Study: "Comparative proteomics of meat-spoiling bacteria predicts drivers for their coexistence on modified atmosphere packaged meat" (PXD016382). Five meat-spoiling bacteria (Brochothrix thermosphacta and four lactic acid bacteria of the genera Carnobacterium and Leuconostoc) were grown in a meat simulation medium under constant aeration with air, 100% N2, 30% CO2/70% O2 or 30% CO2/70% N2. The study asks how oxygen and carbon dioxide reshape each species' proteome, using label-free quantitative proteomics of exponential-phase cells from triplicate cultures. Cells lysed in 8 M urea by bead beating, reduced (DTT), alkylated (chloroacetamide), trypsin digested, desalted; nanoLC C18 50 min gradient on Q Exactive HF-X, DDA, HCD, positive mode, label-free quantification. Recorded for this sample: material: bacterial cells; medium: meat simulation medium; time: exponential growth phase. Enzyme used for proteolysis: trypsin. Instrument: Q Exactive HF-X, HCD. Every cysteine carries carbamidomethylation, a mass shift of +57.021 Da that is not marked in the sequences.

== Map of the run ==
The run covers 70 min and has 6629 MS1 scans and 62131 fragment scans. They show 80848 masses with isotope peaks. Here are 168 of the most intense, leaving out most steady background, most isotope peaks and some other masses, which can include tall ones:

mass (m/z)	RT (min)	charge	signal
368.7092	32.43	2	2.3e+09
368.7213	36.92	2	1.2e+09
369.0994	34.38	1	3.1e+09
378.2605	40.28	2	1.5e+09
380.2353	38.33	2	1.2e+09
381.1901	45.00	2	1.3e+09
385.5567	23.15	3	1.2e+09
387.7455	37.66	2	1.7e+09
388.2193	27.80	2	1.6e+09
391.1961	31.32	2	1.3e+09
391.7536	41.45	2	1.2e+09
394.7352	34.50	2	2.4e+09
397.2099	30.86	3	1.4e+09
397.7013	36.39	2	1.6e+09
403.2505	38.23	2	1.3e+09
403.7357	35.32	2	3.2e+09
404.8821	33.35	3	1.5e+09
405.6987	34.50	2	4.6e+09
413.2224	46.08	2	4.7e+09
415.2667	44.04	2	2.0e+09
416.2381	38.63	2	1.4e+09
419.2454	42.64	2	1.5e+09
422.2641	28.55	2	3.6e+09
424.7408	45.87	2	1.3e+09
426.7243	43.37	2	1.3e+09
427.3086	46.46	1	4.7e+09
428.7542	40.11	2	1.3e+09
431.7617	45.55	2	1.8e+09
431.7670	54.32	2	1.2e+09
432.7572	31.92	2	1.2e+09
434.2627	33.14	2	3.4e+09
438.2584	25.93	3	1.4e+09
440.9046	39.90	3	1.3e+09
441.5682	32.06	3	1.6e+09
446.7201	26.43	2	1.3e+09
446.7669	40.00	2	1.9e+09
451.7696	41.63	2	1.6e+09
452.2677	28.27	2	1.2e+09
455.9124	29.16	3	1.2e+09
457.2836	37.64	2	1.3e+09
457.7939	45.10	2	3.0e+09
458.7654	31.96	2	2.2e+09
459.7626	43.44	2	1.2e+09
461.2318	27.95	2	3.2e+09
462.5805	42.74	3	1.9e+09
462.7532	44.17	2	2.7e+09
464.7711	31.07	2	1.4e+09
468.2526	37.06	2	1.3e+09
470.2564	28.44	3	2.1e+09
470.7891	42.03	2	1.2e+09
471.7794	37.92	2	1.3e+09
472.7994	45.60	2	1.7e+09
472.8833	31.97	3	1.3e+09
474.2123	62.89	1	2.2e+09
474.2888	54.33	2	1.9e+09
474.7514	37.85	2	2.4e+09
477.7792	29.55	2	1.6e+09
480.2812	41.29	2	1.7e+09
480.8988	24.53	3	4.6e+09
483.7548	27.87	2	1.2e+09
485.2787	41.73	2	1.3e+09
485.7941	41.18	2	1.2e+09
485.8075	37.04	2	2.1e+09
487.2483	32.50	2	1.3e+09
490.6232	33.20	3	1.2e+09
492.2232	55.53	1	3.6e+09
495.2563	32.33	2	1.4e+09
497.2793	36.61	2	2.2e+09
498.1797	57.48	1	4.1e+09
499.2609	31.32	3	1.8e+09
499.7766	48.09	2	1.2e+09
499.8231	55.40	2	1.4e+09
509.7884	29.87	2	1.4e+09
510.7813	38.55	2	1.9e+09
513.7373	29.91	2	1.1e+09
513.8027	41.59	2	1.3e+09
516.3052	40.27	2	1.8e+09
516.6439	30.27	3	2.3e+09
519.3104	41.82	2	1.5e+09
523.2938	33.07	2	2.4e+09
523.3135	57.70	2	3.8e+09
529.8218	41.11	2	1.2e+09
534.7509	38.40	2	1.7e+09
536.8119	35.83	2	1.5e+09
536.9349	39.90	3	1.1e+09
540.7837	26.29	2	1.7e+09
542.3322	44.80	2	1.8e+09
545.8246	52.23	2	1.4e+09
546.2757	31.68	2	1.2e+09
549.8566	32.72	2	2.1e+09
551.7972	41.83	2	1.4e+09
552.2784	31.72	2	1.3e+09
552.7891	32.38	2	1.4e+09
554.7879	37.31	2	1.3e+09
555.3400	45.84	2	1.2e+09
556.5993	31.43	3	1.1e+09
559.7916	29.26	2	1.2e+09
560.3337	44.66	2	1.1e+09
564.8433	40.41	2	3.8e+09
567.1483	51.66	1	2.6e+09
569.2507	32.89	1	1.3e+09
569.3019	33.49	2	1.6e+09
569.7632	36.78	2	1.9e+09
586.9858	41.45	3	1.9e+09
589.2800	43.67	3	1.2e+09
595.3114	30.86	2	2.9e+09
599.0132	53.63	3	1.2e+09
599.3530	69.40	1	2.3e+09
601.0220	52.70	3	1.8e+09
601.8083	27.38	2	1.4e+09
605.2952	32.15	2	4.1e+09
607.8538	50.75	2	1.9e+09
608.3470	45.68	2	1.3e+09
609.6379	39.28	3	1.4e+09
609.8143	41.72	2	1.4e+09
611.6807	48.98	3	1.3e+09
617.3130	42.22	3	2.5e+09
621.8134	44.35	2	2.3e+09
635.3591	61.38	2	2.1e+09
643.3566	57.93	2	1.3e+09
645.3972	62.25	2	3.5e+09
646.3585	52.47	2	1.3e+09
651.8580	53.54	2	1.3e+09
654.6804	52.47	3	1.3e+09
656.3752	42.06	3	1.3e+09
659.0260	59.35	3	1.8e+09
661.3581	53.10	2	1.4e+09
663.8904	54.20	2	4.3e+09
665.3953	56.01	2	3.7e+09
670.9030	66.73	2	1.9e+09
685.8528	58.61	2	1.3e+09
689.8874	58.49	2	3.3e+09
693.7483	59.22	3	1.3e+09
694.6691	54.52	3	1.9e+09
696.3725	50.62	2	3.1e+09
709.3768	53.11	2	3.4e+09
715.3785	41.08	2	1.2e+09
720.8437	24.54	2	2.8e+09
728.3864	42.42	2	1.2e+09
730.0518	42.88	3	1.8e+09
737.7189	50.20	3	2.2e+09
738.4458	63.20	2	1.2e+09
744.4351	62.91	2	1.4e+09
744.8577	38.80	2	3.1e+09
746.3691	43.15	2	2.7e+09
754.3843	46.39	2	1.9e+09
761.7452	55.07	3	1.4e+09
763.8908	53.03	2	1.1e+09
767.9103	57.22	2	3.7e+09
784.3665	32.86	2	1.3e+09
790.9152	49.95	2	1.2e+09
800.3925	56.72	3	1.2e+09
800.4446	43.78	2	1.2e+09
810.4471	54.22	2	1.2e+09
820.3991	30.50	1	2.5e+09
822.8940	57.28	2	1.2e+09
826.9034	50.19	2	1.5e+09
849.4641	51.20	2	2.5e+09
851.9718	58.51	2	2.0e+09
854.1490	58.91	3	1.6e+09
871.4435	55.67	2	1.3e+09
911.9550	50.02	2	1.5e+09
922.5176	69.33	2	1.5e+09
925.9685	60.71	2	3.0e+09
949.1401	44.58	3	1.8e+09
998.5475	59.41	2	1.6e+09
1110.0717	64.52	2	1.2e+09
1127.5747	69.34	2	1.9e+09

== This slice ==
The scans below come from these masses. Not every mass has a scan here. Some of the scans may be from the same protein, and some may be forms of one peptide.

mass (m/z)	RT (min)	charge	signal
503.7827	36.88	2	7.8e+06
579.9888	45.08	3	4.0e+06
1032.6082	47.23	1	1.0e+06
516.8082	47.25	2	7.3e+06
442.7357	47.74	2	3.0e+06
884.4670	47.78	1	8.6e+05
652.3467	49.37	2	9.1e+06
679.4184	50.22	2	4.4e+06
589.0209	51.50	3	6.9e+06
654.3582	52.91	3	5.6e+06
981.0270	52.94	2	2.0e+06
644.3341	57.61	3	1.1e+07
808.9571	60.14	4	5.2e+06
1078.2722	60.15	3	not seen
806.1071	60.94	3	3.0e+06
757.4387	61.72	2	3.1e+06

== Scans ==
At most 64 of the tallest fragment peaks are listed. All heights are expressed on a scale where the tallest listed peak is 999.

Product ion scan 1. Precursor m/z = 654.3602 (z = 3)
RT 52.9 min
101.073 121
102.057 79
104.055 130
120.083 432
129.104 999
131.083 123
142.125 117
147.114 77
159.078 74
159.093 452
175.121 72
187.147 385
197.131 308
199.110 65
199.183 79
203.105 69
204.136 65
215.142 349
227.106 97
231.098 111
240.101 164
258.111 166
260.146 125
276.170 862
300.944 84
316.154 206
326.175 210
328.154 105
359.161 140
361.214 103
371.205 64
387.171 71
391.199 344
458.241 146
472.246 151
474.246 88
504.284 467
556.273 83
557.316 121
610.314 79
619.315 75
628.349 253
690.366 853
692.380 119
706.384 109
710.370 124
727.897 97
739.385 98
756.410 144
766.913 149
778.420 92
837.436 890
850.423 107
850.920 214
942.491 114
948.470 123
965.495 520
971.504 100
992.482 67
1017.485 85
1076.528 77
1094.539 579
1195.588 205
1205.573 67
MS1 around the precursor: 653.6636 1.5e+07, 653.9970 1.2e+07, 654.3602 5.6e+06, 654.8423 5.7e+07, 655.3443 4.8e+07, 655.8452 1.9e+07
Best match: SDLIILSGGLGPTKDDMTK
Reliability: high
From: Putative competence-damage inducible protein (cinA, A0AAW9JPA7)
Annotation: 104.06 imm. M; 129.10 y1-H2O; 147.11 y1; 316.15 b3; 610.31 y12++; 710.37 y14++; 766.91 y15++; 992.48 y9
Likely interfering peptide: LTEQFWLDTR, 2+, precursor 654.84. Ions: 175.12 y1; 215.14 b2; 276.17 y2; 391.20 y3; 472.25 b4; 504.28 y4; 619.32 b5; 690.37 y5; 837.44 y6; 965.50 y7; 1094.54 y8; 1195.59 y9

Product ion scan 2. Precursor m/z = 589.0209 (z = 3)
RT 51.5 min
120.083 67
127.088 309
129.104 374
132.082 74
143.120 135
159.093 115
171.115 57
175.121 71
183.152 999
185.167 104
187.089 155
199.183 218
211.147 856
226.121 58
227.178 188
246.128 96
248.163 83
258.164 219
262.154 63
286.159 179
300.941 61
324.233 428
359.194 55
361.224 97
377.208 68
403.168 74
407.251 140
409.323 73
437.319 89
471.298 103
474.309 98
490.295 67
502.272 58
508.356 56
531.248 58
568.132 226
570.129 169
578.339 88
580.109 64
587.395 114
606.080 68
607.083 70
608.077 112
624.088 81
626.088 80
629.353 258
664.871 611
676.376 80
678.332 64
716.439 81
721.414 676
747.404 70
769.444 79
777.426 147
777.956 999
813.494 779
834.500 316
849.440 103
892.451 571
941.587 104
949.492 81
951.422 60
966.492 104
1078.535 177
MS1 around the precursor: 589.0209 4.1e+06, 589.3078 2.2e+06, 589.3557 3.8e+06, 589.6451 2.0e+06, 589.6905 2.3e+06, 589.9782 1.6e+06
Best match: PLLLANSDKPELLVSR
Reliability: very high
From: Putative competence-damage inducible protein (cinA, A0AAW9JPA7)
Annotation: 175.12 y1; 183.15 a2; 199.18 internal LL-CO; 211.15 b2; 227.18 internal LL; 262.15 y2; 324.23 b3; 361.22 y3; 407.25 y7++; 409.32 a4; 437.32 b4; 471.30 y8++; 474.31 y4; 508.36 b5; 587.40 y5; 629.35 y11++; 664.87 y12++; 716.44 y6; 721.41 y13++; 769.44 y14-NH3++; 777.96 y14++; 813.49 y7; 834.50 y15++; 941.59 y8

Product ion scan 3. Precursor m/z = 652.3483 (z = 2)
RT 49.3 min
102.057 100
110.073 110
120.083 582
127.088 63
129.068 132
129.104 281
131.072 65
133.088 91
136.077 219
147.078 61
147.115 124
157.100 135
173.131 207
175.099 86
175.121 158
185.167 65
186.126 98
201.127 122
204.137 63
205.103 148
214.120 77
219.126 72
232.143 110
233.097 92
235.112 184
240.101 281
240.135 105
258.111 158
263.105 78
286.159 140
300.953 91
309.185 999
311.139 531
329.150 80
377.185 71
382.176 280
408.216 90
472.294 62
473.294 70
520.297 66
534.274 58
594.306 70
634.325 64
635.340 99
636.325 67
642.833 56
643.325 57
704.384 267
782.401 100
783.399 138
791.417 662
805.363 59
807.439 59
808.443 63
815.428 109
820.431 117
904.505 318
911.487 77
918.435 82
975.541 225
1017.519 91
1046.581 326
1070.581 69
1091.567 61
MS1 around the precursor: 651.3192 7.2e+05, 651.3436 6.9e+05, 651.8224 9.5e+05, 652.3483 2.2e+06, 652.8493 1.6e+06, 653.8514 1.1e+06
Best match: EQAALSGLEMVR
Reliability: very high
From: Putative competence-damage inducible protein (cinA, A0AAW9JPA7)
Annotation: 102.06 a1; 175.12 y1; 240.10 b2-H2O; 258.11 b2; 311.14 b3-H2O; 329.15 b3; 382.18 b4-H2O; 534.27 y4; 704.38 y6; 791.42 y7; 904.51 y8; 975.54 y9; 1046.58 y10

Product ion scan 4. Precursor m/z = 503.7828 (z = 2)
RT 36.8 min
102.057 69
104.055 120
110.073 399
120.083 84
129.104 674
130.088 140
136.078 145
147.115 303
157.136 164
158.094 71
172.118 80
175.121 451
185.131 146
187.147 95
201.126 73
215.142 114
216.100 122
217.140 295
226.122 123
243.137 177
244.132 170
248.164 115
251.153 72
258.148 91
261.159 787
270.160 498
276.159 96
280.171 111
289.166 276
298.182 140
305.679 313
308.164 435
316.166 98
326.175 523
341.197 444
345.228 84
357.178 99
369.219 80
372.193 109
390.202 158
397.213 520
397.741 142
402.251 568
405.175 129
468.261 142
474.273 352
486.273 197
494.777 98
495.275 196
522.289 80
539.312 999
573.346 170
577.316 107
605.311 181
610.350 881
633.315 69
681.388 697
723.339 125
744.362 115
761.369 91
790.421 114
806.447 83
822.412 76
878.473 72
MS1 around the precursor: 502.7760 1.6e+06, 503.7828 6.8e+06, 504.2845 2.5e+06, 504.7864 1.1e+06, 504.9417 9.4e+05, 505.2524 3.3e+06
Best match: (-17.03)-QTIAAHLNR
Reliability: very high
From: Putative competence-damage inducible protein (cinA, A0AAW9JPA7)
Annotation: 110.07 imm. H; 157.14 internal IA-CO; 158.09 y1-NH3; 175.12 y1; 185.13 internal IA; 187.15 internal TI-CO; 215.14 internal TI; 251.15 internal HL; 270.16 y4++; 289.17 y2; 298.18 a3; 305.68 y5++; 308.16 b3-H2O; 326.18 b3; 341.20 y6++; 369.22 a4; 397.21 b4; 397.74 y7++; 402.25 y3; 494.78 prec-H2O++; 522.29 y4-NH3; 539.31 y4; 577.32 a6; 605.31 b6; 610.35 y5; 681.39 y6

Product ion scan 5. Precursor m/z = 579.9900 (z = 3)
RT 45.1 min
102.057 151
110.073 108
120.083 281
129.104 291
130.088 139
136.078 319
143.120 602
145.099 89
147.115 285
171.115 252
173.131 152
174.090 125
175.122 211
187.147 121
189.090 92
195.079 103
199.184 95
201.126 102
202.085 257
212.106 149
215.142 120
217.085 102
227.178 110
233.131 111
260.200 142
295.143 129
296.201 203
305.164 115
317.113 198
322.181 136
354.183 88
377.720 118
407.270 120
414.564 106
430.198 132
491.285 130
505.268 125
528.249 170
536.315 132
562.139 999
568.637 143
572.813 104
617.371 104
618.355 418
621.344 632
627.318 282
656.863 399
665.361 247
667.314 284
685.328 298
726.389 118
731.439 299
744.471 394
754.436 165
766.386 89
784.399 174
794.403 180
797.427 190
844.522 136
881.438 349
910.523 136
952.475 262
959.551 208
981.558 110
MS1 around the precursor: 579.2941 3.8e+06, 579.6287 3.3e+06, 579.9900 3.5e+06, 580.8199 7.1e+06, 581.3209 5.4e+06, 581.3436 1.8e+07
Best match: NPTIAPYAGVHEVTLR
Reliability: very high
From: Putative competence-damage inducible protein (cinA, A0AAW9JPA7)
Annotation: 102.06 imm. E; 110.07 imm. H; 136.08 imm. Y; 175.12 y1; 195.08 b2-NH3; 212.11 b2; 295.14 b3-H2O; 377.72 y6++; 491.29 y9++; 572.81 y10++; 617.37 y5; 621.34 y11++; 656.86 y12++; 754.44 y6; 910.52 y8; 981.56 y9
Likely interfering peptide: NSDLILDAATK, 2+, precursor 580.82. Ions: 147.12 y1; 202.09 b2; 317.11 b3; 430.20 b4; 505.27 y5; 618.36 y6; 731.44 y7; 844.52 y8; 959.55 y9

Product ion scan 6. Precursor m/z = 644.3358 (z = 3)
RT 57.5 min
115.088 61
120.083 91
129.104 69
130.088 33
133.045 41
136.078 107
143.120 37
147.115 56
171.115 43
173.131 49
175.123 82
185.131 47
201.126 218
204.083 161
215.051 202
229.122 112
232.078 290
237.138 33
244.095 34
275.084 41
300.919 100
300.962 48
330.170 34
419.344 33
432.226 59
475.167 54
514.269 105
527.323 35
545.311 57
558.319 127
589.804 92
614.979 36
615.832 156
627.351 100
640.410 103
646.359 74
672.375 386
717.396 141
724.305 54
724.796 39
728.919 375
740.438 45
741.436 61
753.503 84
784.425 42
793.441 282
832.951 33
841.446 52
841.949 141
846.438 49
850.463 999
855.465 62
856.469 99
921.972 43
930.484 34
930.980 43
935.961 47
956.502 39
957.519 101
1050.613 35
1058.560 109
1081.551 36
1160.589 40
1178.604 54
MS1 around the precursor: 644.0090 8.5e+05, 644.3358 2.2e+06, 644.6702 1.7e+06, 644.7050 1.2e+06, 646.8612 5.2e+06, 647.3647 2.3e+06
Best match: ACNELLDRLEATIQER
Reliability: very high
From: Putative competence-damage inducible protein (cinA, A0AAW9JPA7)
Annotation: 133.05 imm. C(cam); 175.12 y1; 201.13 internal LD-CO; 204.08 a2; 229.12 internal LD; 232.08 b2; 244.10 internal NE; 275.08 internal CN; 432.23 y3; 475.17 b4; 514.27 internal DRLE; 545.31 y4; 558.32 y9++; 615.83 y10++; 646.36 y5; 672.38 y11++; 717.40 y6; 728.92 y12++; 793.44 y13++; 841.95 y14-NH3++; 846.44 y7; 850.46 y14++; 921.97 y15-NH3++; 930.48 y15++; 930.98 y15++ isotope
Likely interfering peptide: KLADVLLPTEDIELAYK, 3+, precursor 644.37. Ions: 147.12 y1; 527.32 b5; 640.41 b6; 1081.55 y9; 1178.60 y10

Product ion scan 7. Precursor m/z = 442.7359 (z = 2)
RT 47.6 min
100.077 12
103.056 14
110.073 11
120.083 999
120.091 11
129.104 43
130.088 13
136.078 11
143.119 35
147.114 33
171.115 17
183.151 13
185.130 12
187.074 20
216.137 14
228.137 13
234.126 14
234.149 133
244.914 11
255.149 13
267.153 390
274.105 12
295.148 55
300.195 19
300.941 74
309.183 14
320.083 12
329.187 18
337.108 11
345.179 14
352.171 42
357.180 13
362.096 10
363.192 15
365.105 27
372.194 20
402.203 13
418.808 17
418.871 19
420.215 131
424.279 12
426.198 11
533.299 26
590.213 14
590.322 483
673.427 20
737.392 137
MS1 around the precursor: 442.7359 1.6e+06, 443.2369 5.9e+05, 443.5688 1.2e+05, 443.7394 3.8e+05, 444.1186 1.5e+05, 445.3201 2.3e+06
Best match: FFGIGESK
Reliability: very high
From: Putative competence-damage inducible protein (cinA, A0AAW9JPA7)
Annotation: 120.08 imm. F; 129.10 y1-H2O; 130.09 y1-NH3; 143.12 internal GI-CO; 147.11 y1; 171.12 internal GI; 187.07 internal GE; 216.14 y2-H2O; 228.14 internal GIG; 234.15 y2; 267.15 y5++; 274.11 internal GES; 295.15 b2; 345.18 y3-H2O; 352.17 b3; 357.18 internal GIGE; 363.19 y3; 402.20 y4-H2O; 420.22 y4; 533.30 y5; 590.32 y6; 737.39 y7

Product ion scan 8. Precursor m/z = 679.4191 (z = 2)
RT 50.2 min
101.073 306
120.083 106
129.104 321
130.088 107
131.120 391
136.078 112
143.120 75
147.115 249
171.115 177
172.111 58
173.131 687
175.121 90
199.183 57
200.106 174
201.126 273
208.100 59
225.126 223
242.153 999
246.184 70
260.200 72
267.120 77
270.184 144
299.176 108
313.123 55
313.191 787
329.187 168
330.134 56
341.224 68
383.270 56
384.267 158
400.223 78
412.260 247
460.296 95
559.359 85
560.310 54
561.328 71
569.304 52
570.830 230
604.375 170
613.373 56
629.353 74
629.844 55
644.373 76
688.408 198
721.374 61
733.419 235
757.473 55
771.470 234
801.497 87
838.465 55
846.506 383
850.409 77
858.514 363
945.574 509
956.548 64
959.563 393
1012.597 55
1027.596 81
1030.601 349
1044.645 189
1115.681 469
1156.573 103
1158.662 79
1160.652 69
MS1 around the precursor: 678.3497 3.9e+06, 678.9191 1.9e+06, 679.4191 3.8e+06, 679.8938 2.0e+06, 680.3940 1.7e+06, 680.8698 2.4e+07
Best match: LQAVVIEGSTVLK picked at isotope +1
Reliability: very high
From: Putative competence-damage inducible protein (cinA, A0AAW9JPA7)
Annotation: 101.07 imm. Q; 129.10 y1-H2O; 130.09 y1-NH3; 143.12 internal AV-CO; 147.12 y1; 171.12 internal AV; 172.11 internal QA-CO; 173.13 internal TV-CO; 200.11 internal QA; 201.13 internal TV; 225.13 b2-NH3; 242.15 b2; 260.20 y2; 270.18 internal AVV; 299.18 internal QAV; 313.19 b3; 383.27 internal AVVI; 384.27 a4; 412.26 b4; 604.38 y6; 613.37 y12-H2O++; 733.42 y7; 846.51 y8; 945.57 y9; 1044.65 y10; 1115.68 y11

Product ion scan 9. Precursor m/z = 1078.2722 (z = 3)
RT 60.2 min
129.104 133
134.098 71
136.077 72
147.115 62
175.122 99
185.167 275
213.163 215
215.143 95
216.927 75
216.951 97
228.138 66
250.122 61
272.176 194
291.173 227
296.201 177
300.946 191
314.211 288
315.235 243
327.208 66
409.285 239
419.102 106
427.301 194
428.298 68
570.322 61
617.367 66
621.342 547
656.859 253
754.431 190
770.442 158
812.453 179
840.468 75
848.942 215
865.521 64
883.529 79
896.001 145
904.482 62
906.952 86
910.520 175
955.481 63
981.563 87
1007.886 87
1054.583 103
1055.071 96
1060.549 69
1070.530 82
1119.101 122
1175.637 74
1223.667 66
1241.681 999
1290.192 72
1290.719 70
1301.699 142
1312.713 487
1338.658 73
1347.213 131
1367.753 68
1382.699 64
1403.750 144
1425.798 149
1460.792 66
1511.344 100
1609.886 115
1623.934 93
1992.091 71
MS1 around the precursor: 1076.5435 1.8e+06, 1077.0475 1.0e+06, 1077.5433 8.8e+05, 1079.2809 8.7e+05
Relative to scan 5, this peptide measures about 1494.85 Da heavier. Recurring here: scan 5's y1, y5, y6, y8, y9, y11++ and y12++.
Best match: LVTILDDLIENQKNPTIAPYAGVHEVTLR
Reliability: very high
From: Putative competence-damage inducible protein (cinA, A0AAW9JPA7)
Annotation: 136.08 imm. Y; 175.12 y1; 185.17 a2; 213.16 b2; 215.14 internal TI; 228.14 internal AGV; 296.20 b3-H2O; 314.21 b3; 409.29 b4-H2O; 427.30 b4; 617.37 y5; 621.34 y11++; 656.86 y12++; 754.43 y6; 770.44 b7; 812.45 y15++; 865.52 b8-H2O; 883.53 b8; 896.00 b16-NH3++; 910.52 y8; 981.56 y9; 1054.58 y19++; 1119.10 y20++; 1175.64 y21++; 1223.67 y11-H2O; 1241.68 y11; 1312.71 y12; 1347.21 y24++; 1367.75 b12; 1403.75 y25++; 1425.80 y13; 1609.89 b14; 1623.93 y15; 1992.09 b18

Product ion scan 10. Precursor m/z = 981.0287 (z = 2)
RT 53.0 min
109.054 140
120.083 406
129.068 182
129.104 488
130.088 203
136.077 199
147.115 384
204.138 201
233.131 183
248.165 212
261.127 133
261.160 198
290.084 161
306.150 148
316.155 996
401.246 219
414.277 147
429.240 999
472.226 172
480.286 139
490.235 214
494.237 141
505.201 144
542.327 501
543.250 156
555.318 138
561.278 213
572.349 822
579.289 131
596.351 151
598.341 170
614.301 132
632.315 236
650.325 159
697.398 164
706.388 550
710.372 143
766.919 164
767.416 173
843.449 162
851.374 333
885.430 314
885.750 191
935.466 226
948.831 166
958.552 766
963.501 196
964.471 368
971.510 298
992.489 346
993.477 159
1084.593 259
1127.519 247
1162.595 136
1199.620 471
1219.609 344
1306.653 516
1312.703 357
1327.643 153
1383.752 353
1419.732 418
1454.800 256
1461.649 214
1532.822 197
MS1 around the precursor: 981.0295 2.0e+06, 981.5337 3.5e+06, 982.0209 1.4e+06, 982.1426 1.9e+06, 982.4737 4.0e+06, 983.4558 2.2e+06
Same neutral mass as scan 1, in a different charge state and at about the same time. Shared peaks include scan 1's b3, y1, y9, y14++ and y15++.
Best match: SDLIILSGGLGPTKDDMTK
Reliability: very high
From: Putative competence-damage inducible protein (cinA, A0AAW9JPA7)
Annotation: 129.10 y1-H2O; 130.09 y1-NH3; 147.12 y1; 248.17 y2; 316.16 b3; 401.25 a4; 429.24 b4; 494.24 y4; 542.33 b5; 710.37 y14++; 766.92 y15++; 767.42 y15++ isotope; 935.47 y8; 992.49 y9; 1162.60 y11; 1219.61 y12; 1306.65 y13; 1419.73 y14; 1532.82 y15
Likely interfering peptide: SAFTTAAIDLGAHPEYLGK, 2+, precursor 981.52. Ions: 204.14 y2; 306.15 b3; 480.29 y4; 579.29 b6; 650.33 b7; 706.39 y6; 843.45 y7; 971.51 y9; 1084.59 y10; 1199.62 y11; 1312.70 y12; 1383.75 y13

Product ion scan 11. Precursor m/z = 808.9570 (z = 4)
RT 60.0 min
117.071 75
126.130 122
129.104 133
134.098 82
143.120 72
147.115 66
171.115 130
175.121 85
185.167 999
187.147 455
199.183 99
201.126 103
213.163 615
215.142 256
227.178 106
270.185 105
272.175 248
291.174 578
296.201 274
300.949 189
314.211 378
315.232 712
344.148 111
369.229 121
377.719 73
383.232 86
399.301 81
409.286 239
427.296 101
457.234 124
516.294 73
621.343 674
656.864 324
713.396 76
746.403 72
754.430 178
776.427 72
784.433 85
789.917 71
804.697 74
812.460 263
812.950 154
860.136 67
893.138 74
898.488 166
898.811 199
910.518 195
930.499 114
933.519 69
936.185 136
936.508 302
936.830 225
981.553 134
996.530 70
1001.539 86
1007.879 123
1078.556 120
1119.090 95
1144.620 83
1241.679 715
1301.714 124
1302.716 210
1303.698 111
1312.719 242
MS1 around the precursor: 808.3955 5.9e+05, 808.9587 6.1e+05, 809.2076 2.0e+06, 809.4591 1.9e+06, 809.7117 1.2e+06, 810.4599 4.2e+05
The same neutral mass as scan 9, in a different charge state and at about the same time. The peaks in common include that scan's y8, y9, y11, y11++, y12, y12++, y15++ and y20++.
Best match: LVTILDDLIENQKNPTIAPYAGVHEVTLR
Reliability: very high
From: Putative competence-damage inducible protein (cinA, A0AAW9JPA7)
Annotation: 175.12 y1; 185.17 a2; 187.15 internal TI-CO; 199.18 internal IL-CO; 201.13 internal VT; 213.16 b2; 215.14 internal TI; 227.18 internal IL; 296.20 b3-H2O; 314.21 b3; 344.15 internal LDD; 377.72 y6++; 383.23 internal PTIA; 399.30 a4; 409.29 b4-H2O; 427.30 b4; 457.23 internal ILDD; 621.34 y11++; 656.86 y12++; 746.40 y20+++; 754.43 y6; 804.70 prec-NH3++++; 812.46 y15++; 860.14 y23+++; 898.49 y24+++; 910.52 y8; 933.52 y17++; 981.55 y9; 1119.09 y20++; 1144.62 y10; 1241.68 y11; 1312.72 y12

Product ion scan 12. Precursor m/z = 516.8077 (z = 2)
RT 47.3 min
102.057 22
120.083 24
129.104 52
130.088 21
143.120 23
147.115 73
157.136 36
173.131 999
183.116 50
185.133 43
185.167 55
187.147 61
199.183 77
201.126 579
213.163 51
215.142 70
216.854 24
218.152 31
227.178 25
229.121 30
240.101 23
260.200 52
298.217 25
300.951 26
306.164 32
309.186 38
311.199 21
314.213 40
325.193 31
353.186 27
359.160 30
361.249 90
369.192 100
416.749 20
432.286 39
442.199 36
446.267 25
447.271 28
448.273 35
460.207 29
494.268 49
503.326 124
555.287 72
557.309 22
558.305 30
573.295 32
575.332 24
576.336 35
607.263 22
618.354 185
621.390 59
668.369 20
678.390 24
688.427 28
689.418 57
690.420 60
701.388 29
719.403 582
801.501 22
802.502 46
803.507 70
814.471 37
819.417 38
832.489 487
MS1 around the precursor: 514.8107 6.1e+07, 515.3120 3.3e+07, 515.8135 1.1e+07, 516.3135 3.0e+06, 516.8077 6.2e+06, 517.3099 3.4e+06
Best match: SLITDAATLK
Reliability: very high
From: Putative competence-damage inducible protein (cinA, A0AAW9JPA7)
Annotation: 129.10 y1-H2O; 130.09 y1-NH3; 147.12 y1; 173.13 a2; 183.12 b2-H2O; 187.15 internal IT-CO; 199.18 internal LI-CO; 201.13 b2; 215.14 internal IT; 227.18 internal LI; 260.20 y2; 314.21 b3; 359.16 internal TDAA; 361.25 y3; 416.75 y8++; 432.29 y4; 503.33 y5; 618.35 y6; 701.39 y7-H2O; 719.40 y7; 814.47 y8-H2O; 832.49 y8

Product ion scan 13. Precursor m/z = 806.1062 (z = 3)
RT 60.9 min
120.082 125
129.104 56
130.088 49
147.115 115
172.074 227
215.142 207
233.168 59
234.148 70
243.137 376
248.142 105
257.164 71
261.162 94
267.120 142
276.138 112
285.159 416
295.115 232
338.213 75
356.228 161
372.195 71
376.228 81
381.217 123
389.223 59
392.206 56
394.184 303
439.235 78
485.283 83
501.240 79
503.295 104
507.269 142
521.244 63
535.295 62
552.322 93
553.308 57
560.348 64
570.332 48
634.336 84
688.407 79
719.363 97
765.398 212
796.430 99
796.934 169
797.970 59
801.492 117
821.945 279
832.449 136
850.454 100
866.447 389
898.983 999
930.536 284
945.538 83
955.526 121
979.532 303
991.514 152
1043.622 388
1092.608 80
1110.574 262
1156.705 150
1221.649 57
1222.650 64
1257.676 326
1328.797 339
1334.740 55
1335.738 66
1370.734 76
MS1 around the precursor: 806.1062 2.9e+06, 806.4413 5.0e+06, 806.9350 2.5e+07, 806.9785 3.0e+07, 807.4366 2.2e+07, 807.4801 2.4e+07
Best match: MYVLLPGPPSELKPMFLQEAR
Reliability: high
From: Putative competence-damage inducible protein (cinA, A0AAW9JPA7)
Annotation: 120.08 imm. F; 267.12 a2; 295.12 b2; 376.23 internal YVL; 389.22 internal FLQ; 392.21 internal MFL; 394.18 b3; 507.27 b4; 821.95 y14++; 850.45 y15++; 898.98 y16++; 955.53 y17++; 991.51 y8

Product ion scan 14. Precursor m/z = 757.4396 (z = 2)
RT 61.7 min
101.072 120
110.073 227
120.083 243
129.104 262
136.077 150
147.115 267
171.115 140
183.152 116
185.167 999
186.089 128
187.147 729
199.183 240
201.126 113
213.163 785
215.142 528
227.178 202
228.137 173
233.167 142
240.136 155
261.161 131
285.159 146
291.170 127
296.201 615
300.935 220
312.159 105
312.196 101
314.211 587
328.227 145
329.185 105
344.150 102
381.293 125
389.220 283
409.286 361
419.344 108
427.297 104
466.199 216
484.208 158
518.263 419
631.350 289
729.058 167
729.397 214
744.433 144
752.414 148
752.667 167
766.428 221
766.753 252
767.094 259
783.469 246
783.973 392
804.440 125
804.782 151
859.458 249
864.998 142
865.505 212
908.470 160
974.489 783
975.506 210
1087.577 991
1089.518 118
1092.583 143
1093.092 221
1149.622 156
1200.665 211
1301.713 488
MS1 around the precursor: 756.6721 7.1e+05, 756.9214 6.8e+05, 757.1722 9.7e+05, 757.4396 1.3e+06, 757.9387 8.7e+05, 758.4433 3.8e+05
Against scan 9, the neutral mass is about 1718.93 Da lighter. The peaks in common include scan 9's b2, b3 and b4.
Best match: LVTILDDLIENQK
Reliability: very high
From: Putative competence-damage inducible protein (cinA, A0AAW9JPA7)
Annotation: 101.07 imm. Q; 129.10 y1-H2O; 147.12 y1; 185.17 a2; 187.15 internal TI-CO; 199.18 internal IL-CO; 201.13 internal VT; 213.16 b2; 215.14 internal TI; 227.18 internal IL; 296.20 b3-H2O; 314.21 b3; 328.23 internal TIL; 344.15 internal LDD; 389.22 y3; 409.29 b4-H2O; 427.30 b4; 518.26 y4; 631.35 y5; 744.43 y6; 859.46 y7; 974.49 y8; 1087.58 y9; 1200.67 y10; 1301.71 y11

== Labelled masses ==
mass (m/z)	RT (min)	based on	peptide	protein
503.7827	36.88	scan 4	(-17.03)-QTIAAHLNR	cinA
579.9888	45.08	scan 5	NPTIAPYAGVHEVTLR	cinA
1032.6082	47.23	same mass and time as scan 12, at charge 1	SLITDAATLK	cinA
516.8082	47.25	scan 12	SLITDAATLK	cinA
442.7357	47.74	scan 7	FFGIGESK	cinA
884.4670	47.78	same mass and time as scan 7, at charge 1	FFGIGESK	cinA
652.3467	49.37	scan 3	EQAALSGLEMVR	cinA
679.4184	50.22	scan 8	LQAVVIEGSTVLK picked at isotope +1	cinA
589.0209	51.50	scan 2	PLLLANSDKPELLVSR	cinA
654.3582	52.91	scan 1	SDLIILSGGLGPTKDDMTK	cinA
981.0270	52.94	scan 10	SDLIILSGGLGPTKDDMTK	cinA
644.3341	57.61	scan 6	ACNELLDRLEATIQER	cinA
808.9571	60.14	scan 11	LVTILDDLIENQKNPTIAPYAGVHEVTLR	cinA
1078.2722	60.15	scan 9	LVTILDDLIENQKNPTIAPYAGVHEVTLR	cinA
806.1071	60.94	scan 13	MYVLLPGPPSELKPMFLQEAR	cinA
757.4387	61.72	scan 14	LVTILDDLIENQK	cinA

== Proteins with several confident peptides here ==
- Scans 1, 2, 3, 4, 5, 6, 7, 8, 9, 10, 11, 12, 13 and 14: 12 peptides of Putative competence-damage inducible protein (cinA, A0AAW9JPA7). These scans cover residues 60-97, 116-128, 145-181, 185-221, 231-246 and 397-408 of its 419 residues.